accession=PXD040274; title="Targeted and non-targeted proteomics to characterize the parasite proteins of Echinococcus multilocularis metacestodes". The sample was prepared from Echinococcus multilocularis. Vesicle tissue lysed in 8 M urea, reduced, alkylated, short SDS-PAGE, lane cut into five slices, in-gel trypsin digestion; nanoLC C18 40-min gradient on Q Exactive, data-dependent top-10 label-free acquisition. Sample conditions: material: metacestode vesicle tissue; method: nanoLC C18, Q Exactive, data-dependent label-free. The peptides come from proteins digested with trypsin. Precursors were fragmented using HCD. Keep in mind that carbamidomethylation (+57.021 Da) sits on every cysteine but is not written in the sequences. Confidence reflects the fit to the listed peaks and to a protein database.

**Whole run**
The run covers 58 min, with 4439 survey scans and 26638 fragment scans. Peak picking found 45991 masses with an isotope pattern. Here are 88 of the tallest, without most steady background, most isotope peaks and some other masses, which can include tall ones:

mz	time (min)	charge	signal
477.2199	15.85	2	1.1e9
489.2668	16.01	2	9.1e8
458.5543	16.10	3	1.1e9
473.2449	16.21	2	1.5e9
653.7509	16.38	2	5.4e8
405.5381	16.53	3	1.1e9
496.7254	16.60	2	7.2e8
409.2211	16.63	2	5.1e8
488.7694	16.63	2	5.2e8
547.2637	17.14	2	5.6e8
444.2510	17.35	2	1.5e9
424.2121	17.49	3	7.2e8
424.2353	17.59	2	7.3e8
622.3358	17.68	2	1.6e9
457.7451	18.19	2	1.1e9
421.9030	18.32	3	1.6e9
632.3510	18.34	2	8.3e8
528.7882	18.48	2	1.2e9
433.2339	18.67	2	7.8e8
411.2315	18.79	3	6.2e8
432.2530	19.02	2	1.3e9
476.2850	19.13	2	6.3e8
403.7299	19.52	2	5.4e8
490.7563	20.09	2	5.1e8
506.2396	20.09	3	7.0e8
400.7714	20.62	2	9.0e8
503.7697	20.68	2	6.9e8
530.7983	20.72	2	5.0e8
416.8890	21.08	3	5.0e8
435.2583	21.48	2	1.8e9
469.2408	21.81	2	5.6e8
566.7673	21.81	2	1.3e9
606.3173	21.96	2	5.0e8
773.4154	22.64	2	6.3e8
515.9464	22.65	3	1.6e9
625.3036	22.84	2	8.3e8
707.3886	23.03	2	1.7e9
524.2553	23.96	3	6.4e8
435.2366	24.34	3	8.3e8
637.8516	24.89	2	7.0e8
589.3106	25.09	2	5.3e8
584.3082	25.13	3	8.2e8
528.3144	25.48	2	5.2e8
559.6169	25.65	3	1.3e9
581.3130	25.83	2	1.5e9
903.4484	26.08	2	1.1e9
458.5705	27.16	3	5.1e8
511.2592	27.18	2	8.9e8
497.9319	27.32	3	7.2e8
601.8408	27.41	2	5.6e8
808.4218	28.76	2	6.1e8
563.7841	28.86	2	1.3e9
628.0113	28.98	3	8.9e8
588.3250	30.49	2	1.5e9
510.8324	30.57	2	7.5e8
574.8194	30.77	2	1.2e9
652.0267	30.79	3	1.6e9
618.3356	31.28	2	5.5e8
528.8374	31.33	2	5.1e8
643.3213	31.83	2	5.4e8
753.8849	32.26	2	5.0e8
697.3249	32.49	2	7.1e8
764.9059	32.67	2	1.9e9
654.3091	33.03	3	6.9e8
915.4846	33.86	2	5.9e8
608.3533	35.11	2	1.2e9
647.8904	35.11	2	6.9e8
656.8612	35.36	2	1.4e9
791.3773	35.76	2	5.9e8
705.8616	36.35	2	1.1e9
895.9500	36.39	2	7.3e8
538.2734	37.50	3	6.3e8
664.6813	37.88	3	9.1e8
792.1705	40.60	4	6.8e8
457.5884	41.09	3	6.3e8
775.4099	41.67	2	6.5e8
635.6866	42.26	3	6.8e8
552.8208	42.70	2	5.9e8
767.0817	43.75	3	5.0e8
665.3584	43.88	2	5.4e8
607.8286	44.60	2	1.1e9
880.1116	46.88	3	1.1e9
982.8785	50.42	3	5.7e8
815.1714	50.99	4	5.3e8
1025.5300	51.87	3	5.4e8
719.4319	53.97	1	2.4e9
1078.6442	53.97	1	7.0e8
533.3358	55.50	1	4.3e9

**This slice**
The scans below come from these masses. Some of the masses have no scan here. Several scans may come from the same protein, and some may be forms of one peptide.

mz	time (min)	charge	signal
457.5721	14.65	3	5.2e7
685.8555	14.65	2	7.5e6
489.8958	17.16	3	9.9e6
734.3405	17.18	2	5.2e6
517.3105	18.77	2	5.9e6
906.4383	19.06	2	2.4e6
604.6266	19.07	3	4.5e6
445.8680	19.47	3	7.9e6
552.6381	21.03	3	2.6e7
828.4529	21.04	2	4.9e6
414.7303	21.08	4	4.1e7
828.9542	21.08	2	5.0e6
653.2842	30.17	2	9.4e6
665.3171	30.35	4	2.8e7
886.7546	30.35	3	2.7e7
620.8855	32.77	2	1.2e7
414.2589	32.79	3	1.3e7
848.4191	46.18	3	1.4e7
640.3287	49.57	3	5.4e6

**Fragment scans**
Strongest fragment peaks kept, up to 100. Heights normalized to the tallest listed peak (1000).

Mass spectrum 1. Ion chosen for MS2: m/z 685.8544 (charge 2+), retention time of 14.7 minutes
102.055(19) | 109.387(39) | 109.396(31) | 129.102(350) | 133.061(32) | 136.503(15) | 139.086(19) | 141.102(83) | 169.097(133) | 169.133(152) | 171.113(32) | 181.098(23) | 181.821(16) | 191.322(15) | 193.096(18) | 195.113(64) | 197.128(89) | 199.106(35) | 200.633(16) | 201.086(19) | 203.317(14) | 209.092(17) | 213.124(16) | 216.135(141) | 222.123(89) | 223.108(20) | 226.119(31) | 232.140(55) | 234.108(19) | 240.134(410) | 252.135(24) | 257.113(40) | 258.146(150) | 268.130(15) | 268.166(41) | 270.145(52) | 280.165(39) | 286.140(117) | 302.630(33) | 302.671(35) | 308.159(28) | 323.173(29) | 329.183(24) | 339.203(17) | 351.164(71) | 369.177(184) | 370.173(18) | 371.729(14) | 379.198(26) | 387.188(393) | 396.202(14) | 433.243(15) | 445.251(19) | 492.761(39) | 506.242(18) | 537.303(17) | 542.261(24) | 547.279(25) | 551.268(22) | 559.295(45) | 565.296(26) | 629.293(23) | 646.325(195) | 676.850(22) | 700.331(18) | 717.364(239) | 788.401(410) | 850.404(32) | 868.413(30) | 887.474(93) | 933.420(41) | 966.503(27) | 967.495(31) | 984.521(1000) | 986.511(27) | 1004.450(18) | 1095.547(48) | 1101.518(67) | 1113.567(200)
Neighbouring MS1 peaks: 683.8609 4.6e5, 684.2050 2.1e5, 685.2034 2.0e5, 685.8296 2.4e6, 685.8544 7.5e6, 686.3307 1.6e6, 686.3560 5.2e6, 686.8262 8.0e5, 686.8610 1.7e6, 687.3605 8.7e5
Peak annotations:
232.14 y2
445.25 y4
559.30 y5
646.33 y6
717.36 y7
788.40 y8
887.47 y9
984.52 y10
492.76 y10++
1113.57 y11
258.15 b2
387.19 b3
700.33 y7-NH3
966.50 y10-H2O
967.50 y10-NH3
1095.55 y11-H2O
240.13 b2-H2O
369.18 b3-H2O
565.30 b5-H2O
102.06 a1
676.85 precursor-H2O++
169.13 internal PV-CO
171.11 internal VA
197.13 internal PV
268.17 internal PVA
329.18 internal VAAS
339.20 internal PVAA
What it could be: {"EKEPVAASNNVGR": "confident"}
Probable second peptide in the scan: APTPAGEEANKATN, charge 2, m/z 685.83; its peaks: y1 133.06, b2 169.10, y2 234.11, b3 270.15, y4 433.24, y5 547.28, y11 1101.52

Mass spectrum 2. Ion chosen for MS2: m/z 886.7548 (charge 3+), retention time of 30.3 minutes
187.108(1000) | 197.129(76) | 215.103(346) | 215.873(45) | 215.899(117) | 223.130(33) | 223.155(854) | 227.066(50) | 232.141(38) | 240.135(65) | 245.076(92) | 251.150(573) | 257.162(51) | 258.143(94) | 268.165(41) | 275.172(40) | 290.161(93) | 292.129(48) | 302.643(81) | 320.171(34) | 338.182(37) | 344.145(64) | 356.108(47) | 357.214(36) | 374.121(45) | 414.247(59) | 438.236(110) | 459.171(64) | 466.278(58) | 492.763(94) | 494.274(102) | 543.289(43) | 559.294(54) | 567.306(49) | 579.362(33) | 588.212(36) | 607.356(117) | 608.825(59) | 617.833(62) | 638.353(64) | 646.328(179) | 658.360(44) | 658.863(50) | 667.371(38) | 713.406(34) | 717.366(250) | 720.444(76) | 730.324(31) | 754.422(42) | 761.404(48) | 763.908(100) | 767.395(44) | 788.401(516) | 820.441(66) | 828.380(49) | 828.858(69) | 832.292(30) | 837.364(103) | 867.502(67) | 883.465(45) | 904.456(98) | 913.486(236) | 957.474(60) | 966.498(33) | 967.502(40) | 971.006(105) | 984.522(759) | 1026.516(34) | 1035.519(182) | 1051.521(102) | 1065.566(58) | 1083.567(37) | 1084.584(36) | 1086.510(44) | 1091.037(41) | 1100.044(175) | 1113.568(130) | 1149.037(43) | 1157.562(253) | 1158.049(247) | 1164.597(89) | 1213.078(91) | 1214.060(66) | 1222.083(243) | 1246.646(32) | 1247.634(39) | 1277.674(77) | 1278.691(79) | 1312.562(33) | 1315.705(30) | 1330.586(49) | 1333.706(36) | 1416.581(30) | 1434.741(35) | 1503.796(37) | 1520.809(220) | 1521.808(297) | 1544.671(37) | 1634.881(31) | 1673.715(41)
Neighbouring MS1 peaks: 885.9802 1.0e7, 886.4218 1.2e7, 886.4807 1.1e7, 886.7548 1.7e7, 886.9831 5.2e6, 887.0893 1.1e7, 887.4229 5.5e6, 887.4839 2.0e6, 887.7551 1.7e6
Peak annotations:
232.14 y2
223.13 y4++
559.29 y5
646.33 y6
717.37 y7
788.40 y8
984.52 y10
492.76 y10++
1113.57 y11
763.91 y14++
820.44 y15++
913.49 y16++
971.01 y17++
1035.52 y18++
1100.04 y19++
1157.56 y20++
1222.08 y21++
215.10 b2
344.15 b3
459.17 b4
588.21 b5
832.29 b7
1416.58 b11
1544.67 b12
1673.72 b13
837.36 b13++
966.50 y10-H2O
967.50 y10-NH3
1026.52 y18-H2O++
1091.04 y19-H2O++
1149.04 y20-NH3++
1213.08 y21-H2O++
828.86 b13-NH3++
187.11 a2
197.13 internal PV
227.07 internal ED-H2O
240.14 internal EK-H2O
245.08 internal ED
258.14 internal EK
268.17 internal PVA
356.11 internal EDE-H2O
374.12 internal EDE
414.25 internal REK
543.29 internal REKE
What it could be: {"DVEDEEDWIREKEPVAASNNVGR as its M+1 isotope": "confident"}

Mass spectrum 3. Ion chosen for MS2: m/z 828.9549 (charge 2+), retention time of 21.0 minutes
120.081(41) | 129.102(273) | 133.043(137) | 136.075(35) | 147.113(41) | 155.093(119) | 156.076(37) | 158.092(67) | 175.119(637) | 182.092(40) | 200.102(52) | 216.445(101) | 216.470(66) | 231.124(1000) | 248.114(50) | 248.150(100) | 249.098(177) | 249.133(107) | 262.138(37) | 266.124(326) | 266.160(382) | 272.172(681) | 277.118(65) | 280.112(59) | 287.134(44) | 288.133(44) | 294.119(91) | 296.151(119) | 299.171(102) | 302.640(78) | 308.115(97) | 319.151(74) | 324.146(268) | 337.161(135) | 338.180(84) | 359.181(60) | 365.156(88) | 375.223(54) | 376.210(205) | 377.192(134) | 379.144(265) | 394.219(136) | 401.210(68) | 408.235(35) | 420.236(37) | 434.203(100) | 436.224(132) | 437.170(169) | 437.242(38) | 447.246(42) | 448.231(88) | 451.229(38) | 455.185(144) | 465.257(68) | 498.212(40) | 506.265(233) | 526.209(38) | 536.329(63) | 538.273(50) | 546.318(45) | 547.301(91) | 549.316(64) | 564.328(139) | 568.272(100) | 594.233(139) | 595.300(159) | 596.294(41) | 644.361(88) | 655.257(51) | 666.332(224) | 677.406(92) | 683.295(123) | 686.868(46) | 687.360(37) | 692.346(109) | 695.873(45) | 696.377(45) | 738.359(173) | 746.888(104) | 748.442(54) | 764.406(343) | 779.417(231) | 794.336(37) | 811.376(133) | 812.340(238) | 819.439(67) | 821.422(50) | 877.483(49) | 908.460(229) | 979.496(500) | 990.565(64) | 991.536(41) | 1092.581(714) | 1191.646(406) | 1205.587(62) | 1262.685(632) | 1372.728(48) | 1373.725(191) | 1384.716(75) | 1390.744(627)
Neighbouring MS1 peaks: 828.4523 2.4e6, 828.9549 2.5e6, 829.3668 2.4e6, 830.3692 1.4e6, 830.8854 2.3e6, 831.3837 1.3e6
Peak annotations:
175.12 y1
272.17 y2
401.21 y3
538.27 y4
595.30 y5
666.33 y6
779.42 y7
908.46 y8
979.50 y9
1092.58 y10
1191.65 y11
1262.69 y12
1390.74 y13
695.87 y13++
764.41 y14++
266.16 b2
394.22 b3
465.26 b4
564.33 b5
677.41 b6
748.44 b7
877.48 b8
990.57 b9
158.09 y1-NH3
1372.73 y13-H2O
1373.73 y13-NH3
686.87 y13-H2O++
687.36 y13-NH3++
248.15 b2-H2O
249.13 b2-NH3
376.21 b3-H2O
377.19 b3-NH3
447.25 b4-H2O
448.23 b4-NH3
546.32 b5-H2O
547.30 b5-NH3
536.33 a5
819.44 precursor-H2O++
200.10 internal QA
266.12 internal HQ
299.17 internal QAV
337.16 internal HQA
696.38 y13++ 13C
What it could be: {"KHQAVLAEIAGHEPR as its M+1 isotope": "confident"}

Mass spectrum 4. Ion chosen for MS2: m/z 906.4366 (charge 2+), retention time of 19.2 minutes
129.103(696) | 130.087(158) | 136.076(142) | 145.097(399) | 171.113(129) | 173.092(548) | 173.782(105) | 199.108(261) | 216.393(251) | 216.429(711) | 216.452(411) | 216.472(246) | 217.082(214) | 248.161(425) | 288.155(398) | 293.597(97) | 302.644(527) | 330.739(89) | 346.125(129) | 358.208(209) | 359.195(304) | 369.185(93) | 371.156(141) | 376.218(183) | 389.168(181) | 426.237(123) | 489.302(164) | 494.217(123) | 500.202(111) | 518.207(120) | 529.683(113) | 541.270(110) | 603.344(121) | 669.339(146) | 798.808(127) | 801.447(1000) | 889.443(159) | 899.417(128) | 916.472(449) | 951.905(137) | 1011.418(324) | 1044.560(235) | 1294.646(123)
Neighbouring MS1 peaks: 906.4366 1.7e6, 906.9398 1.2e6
Peak annotations:
248.16 y2
376.22 y3
489.30 y4
603.34 y5
801.45 y7
916.47 y8
1044.56 y9
1294.65 y11
173.09 b2
389.17 b4
518.21 b5
1011.42 b9
129.10 y1-H2O
130.09 y1-NH3
358.21 y3-H2O
359.20 y3-NH3
371.16 b4-H2O
500.20 b5-H2O
145.10 a2
171.11 internal PT-CO
199.11 internal PT
217.08 internal TD
346.13 internal TDE
426.24 internal PTNL
136.08 Y immonium
What it could be: {"TATDESYKDPTNLQTK": "confident"}

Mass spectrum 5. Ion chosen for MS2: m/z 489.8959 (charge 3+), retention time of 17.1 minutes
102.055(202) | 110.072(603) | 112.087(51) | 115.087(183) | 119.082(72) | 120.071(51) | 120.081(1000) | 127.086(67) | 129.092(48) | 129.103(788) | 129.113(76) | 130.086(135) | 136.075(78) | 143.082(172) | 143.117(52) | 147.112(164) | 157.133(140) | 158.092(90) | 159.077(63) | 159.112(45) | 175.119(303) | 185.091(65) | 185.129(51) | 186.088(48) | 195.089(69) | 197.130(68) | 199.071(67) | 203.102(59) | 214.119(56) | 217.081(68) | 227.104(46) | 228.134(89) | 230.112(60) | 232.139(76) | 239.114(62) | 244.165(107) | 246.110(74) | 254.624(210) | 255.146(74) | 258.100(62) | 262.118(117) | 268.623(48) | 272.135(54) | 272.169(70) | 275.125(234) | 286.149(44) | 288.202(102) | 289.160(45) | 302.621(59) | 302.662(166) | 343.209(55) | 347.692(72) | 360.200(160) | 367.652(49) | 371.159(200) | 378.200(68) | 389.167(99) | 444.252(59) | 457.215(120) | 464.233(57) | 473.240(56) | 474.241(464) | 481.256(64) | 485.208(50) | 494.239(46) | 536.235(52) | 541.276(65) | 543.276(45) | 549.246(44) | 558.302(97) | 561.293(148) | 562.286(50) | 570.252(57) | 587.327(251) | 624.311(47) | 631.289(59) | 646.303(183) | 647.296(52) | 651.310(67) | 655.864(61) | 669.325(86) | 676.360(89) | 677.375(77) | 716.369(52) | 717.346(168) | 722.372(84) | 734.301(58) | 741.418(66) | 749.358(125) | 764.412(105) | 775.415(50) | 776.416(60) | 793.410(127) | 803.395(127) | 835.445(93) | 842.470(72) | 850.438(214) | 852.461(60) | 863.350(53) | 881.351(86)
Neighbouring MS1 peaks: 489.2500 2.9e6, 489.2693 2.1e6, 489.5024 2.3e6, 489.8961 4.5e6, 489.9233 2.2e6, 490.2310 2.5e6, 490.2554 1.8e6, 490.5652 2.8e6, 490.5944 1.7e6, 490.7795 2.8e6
Peak annotations:
175.12 y1
289.16 y2
360.20 y3
474.24 y4
587.33 y5
716.37 y6
803.40 y7
275.13 b2
389.17 b3
195.09 b3++
536.24 b4
268.62 b4++
881.35 b7
647.30 b11++
158.09 y1-NH3
272.14 y2-NH3
457.22 y4-NH3
371.16 b3-H2O
734.30 b6-H2O
367.65 b6-H2O++
863.35 b7-H2O
102.06 E immonium
110.07 H immonium
112.09 R-NH3 immonium
120.08 F immonium
129.11 R immonium
What it could be: {"HHNFESEINANR": "confident"}
Probable second peptide in the scan: TETHTVLQNTAPR, charge 3, m/z 489.92; its peaks: y3 343.21, y5 558.30, b5 570.25, b6 669.33

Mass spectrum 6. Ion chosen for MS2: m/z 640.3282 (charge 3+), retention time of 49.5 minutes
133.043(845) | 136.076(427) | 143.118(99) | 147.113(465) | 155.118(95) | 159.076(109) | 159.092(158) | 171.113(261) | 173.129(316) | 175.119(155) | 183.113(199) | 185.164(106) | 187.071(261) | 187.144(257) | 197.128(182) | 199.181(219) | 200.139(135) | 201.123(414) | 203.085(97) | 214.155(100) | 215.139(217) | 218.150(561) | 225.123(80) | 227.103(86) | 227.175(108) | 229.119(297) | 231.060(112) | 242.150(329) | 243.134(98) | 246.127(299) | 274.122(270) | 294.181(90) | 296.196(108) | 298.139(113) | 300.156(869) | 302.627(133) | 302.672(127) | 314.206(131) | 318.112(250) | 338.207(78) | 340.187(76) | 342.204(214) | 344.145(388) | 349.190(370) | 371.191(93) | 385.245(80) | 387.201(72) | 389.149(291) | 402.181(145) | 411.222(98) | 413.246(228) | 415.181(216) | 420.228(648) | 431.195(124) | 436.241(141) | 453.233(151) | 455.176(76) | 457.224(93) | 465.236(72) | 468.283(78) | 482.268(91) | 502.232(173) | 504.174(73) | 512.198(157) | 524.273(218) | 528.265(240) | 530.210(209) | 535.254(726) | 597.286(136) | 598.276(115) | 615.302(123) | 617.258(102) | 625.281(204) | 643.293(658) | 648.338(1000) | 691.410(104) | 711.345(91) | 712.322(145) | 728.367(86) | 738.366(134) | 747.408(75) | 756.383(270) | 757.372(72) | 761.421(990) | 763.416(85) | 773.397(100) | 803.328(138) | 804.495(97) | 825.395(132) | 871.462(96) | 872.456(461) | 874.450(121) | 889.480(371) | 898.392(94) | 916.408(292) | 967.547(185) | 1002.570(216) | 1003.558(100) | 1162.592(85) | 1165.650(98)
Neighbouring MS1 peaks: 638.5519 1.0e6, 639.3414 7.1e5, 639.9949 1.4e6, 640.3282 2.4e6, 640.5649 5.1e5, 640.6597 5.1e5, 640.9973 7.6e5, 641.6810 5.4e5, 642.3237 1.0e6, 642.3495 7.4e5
Peak annotations:
147.11 y1
218.15 y2
349.19 y3
420.23 y4
535.25 y5
648.34 y6
761.42 y7
889.48 y8
1002.57 y9
1162.59 y10
171.11 b2
300.16 b3
528.27 b5
643.29 b6
756.38 b7
916.41 b8
200.14 y2-H2O
201.12 y2-NH3
871.46 y8-H2O
872.46 y8-NH3
436.24 y8-H2O++
625.28 b6-H2O
738.37 b7-H2O
898.39 b8-H2O
143.12 a2
615.30 a6
159.08 internal GE-CO
187.07 internal GE
199.18 internal LL-CO
203.09 internal AM
214.16 internal LQ-CO
215.14 internal EL-CO
225.12 internal EL-H2O
227.18 internal LL
229.12 internal LD
231.06 internal DD
242.15 internal LQ
243.13 internal EL
246.13 internal LC-CO
274.12 internal LC
318.11 internal DAM
342.20 internal LLD
344.15 internal LDD
389.15 internal DLC
402.18 internal CLQ
415.18 internal GELD
431.20 internal LDAM
502.23 internal DLCL
504.17 internal DDLC
133.04 C(cam) immonium
What it could be: {"IGELDDLCLQLLDAMAK as its M+1 isotope": "confident"}

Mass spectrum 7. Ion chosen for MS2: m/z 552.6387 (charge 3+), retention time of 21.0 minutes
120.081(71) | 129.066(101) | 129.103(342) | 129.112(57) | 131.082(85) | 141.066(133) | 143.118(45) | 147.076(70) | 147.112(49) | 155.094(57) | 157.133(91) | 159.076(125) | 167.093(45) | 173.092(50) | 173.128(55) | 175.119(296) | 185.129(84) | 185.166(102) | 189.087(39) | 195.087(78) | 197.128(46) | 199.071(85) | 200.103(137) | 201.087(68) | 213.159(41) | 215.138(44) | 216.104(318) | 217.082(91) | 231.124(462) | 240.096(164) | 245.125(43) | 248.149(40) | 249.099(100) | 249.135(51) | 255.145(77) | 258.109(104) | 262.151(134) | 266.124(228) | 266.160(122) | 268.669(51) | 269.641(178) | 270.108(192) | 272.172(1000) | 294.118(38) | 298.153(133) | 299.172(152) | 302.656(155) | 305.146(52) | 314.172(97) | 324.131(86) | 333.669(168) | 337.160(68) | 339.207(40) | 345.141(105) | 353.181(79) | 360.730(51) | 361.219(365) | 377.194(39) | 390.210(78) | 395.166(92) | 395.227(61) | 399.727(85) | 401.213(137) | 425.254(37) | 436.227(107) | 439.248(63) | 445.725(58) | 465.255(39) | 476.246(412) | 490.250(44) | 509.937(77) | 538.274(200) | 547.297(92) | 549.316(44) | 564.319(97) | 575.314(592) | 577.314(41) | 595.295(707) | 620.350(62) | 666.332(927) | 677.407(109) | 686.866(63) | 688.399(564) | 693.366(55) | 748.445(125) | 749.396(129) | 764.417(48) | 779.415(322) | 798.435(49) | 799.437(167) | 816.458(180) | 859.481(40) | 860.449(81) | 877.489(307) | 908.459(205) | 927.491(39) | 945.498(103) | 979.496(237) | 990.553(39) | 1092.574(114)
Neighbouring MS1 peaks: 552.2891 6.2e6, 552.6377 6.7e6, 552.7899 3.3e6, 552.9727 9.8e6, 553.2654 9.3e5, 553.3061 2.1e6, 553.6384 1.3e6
Peak annotations:
175.12 y1
272.17 y2
401.21 y3
538.27 y4
269.64 y4++
595.30 y5
298.15 y5++
666.33 y6
333.67 y6++
779.42 y7
390.21 y7++
908.46 y8
979.50 y9
490.25 y9++
1092.57 y10
764.42 y14++
509.94 y14+++
266.16 b2
465.26 b4
564.32 b5
677.41 b6
339.21 b6++
748.45 b7
877.49 b8
439.25 b8++
255.15 y2-NH3
445.73 y8-H2O++
686.87 y13-H2O++
248.15 b2-H2O
249.14 b2-NH3
377.19 b3-NH3
547.30 b5-NH3
859.48 b8-H2O
860.45 b8-NH3
129.07 internal AG
157.13 internal LA-CO
167.09 internal GH-CO
173.09 internal AE-CO
185.13 internal LA
185.17 internal VL-CO
195.09 internal GH
200.10 internal QA
201.09 internal AE
213.16 internal VL
266.12 internal HQ
299.17 internal QAV
314.17 internal LAE
324.13 internal GHE
337.16 internal HQA
395.17 internal AGHE
436.23 internal HQAV
129.11 R immonium
What it could be: {"KHQAVLAEIAGHEPR": "confident"}

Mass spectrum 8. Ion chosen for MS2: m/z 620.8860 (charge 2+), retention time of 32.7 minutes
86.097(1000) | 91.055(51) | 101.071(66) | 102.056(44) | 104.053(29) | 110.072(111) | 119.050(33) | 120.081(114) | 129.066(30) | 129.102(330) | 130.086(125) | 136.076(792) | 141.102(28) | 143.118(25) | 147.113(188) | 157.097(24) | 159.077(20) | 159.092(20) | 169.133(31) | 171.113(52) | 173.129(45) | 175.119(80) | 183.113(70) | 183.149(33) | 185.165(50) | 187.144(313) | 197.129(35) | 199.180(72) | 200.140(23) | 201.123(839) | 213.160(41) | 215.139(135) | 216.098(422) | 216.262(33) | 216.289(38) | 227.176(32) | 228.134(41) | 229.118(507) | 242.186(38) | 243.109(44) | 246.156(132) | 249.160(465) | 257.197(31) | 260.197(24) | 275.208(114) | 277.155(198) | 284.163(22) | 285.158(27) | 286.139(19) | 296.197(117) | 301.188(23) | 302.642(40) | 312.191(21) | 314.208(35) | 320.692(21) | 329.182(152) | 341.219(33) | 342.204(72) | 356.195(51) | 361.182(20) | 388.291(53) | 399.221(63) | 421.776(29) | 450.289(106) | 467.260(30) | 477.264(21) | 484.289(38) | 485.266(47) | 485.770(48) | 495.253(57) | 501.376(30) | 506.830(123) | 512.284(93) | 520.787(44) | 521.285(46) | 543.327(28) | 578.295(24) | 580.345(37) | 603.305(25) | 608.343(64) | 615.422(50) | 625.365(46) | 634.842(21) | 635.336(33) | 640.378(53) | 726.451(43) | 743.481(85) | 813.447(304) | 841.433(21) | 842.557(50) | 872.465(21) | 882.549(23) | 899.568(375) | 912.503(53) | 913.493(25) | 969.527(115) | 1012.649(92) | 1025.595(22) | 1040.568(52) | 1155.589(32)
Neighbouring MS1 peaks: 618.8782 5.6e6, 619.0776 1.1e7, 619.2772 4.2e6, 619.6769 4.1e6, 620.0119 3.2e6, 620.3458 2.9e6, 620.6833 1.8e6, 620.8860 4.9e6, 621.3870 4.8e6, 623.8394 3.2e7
Peak annotations:
147.11 y1
275.21 y2
388.29 y3
501.38 y4
615.42 y5
743.48 y6
421.78 y7++
899.57 y8
450.29 y8++
1012.65 y9
506.83 y9++
229.12 b2
342.20 b3
399.22 b4
129.10 y1-H2O
130.09 y1-NH3
257.20 y2-H2O
726.45 y6-NH3
882.55 y8-NH3
608.34 b6-H2O
201.12 a2
314.21 a3
143.12 internal IG-CO
157.10 internal GV
171.11 internal IG
199.18 internal LI-CO
200.14 internal VQ-CO
227.18 internal LI
228.13 internal VQ
242.19 internal IK
243.11 internal QN
285.16 internal GVQ
341.22 internal NLI
356.20 internal QNL
86.10 L/I immonium
101.07 Q immonium
What it could be: {"DLIGVQNLIKK": "confident"}

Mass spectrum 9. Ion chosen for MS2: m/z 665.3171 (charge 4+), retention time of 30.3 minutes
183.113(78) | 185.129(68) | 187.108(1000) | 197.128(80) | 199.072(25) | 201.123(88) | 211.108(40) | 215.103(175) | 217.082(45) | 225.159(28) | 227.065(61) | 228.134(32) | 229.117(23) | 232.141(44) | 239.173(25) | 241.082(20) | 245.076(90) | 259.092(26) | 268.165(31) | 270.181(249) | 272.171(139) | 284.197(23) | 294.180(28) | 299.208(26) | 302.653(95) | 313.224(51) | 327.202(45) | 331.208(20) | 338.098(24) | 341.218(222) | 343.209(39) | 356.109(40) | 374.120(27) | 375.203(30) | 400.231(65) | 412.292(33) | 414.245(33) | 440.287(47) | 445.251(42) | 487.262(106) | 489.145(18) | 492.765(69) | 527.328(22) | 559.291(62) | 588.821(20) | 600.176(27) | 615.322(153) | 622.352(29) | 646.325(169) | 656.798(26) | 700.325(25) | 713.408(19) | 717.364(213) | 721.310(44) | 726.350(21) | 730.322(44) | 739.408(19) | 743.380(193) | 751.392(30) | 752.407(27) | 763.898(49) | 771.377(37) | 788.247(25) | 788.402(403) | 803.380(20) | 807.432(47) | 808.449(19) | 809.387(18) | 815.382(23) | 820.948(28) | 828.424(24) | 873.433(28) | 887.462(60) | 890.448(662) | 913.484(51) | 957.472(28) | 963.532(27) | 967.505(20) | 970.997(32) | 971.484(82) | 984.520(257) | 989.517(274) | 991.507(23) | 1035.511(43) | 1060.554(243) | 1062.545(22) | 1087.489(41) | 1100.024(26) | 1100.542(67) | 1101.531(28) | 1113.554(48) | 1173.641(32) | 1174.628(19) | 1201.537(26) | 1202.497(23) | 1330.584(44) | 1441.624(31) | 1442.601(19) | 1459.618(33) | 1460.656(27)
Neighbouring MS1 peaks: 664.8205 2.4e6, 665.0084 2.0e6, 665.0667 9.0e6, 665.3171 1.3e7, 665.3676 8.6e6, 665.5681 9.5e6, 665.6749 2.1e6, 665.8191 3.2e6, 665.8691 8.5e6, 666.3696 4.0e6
Peak annotations:
232.14 y2
331.21 y3
445.25 y4
559.29 y5
646.33 y6
717.36 y7
788.40 y8
887.46 y9
984.52 y10
492.77 y10++
1113.55 y11
763.90 y14++
913.48 y16++
971.00 y17++
1035.51 y18++
1100.02 y19++
215.10 b2
700.33 b18+++
809.39 b21+++
771.38 y8-NH3
967.51 y10-NH3
187.11 a2
268.17 internal PVA
356.11 internal EDE-H2O
374.12 internal EDE
414.25 internal REK
489.15 internal DEED
527.33 internal IREK
What it could be: {"DVEDEEDWIREKEPVAASNNVGR as its M+1 isotope": "confident"}

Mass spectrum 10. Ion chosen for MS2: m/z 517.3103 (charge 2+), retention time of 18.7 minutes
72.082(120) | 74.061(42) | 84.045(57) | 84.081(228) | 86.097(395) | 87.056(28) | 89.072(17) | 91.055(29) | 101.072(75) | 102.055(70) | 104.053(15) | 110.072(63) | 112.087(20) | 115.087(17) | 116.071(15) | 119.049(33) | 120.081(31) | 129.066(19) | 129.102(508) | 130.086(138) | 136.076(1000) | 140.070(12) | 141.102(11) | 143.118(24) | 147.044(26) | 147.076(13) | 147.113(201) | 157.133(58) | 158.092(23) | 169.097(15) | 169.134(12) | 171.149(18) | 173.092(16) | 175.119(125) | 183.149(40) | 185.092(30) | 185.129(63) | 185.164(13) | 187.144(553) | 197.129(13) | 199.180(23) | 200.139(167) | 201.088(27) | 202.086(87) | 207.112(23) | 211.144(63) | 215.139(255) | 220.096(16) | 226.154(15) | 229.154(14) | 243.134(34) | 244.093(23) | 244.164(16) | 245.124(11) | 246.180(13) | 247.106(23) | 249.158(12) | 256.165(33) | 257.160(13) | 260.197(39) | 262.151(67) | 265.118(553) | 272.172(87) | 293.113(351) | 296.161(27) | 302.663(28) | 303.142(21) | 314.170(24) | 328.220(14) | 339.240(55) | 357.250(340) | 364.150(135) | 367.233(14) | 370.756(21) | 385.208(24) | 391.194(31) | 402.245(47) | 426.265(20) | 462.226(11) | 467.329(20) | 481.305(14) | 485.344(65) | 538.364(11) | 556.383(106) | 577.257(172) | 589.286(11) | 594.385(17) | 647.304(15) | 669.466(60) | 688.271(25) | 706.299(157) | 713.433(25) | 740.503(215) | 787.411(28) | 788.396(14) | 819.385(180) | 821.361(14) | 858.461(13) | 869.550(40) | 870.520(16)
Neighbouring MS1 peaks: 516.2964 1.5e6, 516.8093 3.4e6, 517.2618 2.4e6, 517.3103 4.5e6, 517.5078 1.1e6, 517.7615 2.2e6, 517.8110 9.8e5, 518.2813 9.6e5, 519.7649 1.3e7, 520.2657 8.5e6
Peak annotations:
147.11 y1
260.20 y2
357.25 y3
485.34 y4
556.38 y5
669.47 y6
740.50 y7
370.76 y7++
869.55 y8
293.11 b2
364.15 b3
129.10 y1-H2O
130.09 y1-NH3
339.24 y3-H2O
265.12 a2
157.13 internal AL-CO
173.09 internal EA-CO
183.15 internal PL-CO
185.13 internal AL
200.14 internal AK
201.09 internal EA
211.14 internal PL
226.15 internal KP
256.17 internal ALA
296.16 internal EAL-H2O
314.17 internal EAL
385.21 internal EALA
84.05 E-H2O immonium
84.08 K-NH3 immonium
86.10 L/I immonium
102.06 E immonium
136.08 Y immonium
What it could be: {"YEALAKPLK as its M+1 isotope": "confident"}

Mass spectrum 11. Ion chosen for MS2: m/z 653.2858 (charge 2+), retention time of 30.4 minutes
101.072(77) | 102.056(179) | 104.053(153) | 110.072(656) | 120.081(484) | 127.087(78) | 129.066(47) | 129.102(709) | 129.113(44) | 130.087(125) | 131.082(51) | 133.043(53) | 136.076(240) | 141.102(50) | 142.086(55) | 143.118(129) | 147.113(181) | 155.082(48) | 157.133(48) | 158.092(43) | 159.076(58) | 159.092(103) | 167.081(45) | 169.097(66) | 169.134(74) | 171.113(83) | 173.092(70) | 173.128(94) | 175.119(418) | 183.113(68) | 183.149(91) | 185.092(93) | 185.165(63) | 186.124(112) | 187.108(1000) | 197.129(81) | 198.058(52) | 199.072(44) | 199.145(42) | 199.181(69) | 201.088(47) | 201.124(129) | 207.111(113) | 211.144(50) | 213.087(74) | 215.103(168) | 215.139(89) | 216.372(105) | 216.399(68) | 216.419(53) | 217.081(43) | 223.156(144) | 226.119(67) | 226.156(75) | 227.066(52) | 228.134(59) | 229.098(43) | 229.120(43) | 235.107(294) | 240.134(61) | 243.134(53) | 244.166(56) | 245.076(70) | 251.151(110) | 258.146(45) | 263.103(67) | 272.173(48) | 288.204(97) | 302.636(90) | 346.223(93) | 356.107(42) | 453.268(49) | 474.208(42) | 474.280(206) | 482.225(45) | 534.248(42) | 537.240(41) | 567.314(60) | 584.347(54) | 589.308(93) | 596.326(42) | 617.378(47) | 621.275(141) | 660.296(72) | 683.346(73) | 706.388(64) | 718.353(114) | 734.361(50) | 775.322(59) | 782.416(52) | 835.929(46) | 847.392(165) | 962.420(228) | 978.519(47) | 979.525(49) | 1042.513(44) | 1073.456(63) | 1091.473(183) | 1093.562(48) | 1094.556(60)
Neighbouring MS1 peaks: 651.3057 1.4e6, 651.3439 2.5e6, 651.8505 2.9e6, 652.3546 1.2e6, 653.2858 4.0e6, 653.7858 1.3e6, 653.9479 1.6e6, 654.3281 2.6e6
Peak annotations:
175.12 y1
288.20 y2
474.28 y3
589.31 y4
718.35 y5
847.39 y6
962.42 y7
1091.47 y8
215.10 b2
158.09 y1-NH3
1073.46 y8-H2O
187.11 a2
102.06 E immonium
129.11 R immonium
159.09 W immonium
What it could be: {"DVEDEEDWIR": "confident"}

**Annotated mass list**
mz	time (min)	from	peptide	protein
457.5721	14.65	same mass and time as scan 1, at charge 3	EKEPVAASNNVGR	Spectrin alpha actinin (A0A087VZH0)
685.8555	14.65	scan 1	EKEPVAASNNVGR	Spectrin alpha actinin (A0A087VZH0)
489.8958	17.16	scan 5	HHNFESEINANR	Spectrin alpha actinin (A0A087VZH0)
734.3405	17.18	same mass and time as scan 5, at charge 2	HHNFESEINANR	Spectrin alpha actinin (A0A087VZH0)
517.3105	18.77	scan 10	YEALAKPLK as its M+1 isotope	Spectrin alpha actinin (A0A087VZH0)
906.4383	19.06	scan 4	TATDESYKDPTNLQTK	Spectrin alpha actinin (A0A087VZH0)
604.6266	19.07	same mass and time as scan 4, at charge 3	TATDESYKDPTNLQTK	Spectrin alpha actinin (A0A087VZH0)
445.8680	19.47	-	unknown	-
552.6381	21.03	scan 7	KHQAVLAEIAGHEPR	Spectrin alpha actinin (A0A087VZH0)
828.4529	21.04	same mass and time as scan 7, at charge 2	KHQAVLAEIAGHEPR	Spectrin alpha actinin (A0A087VZH0)
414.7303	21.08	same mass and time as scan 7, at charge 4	KHQAVLAEIAGHEPR	Spectrin alpha actinin (A0A087VZH0)
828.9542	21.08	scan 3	KHQAVLAEIAGHEPR as its M+1 isotope	Spectrin alpha actinin (A0A087VZH0)
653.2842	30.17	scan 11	DVEDEEDWIR	Spectrin alpha actinin (A0A087VZH0)
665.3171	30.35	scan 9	DVEDEEDWIREKEPVAASNNVGR as its M+1 isotope	Spectrin alpha actinin (A0A087VZH0)
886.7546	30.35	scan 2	DVEDEEDWIREKEPVAASNNVGR as its M+1 isotope	Spectrin alpha actinin (A0A087VZH0)
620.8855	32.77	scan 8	DLIGVQNLIKK	Spectrin alpha actinin (A0A087VZH0)
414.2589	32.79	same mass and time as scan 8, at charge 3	DLIGVQNLIKK	Spectrin alpha actinin (A0A087VZH0)
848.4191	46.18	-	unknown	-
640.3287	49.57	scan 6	IGELDDLCLQLLDAMAK as its M+1 isotope	Spectrin alpha actinin (A0A087VZH0)

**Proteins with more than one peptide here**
- Scans 1, 2, 3, 4, 5, 6, 7, 8, 9, 10 and 11: 9 peptides of Spectrin alpha actinin (EmuJ_000151600, A0A087VZH0). These scans cover residues 611-626, 630-641, 669-685, 782-790 and 808-855 of its 2430 residues.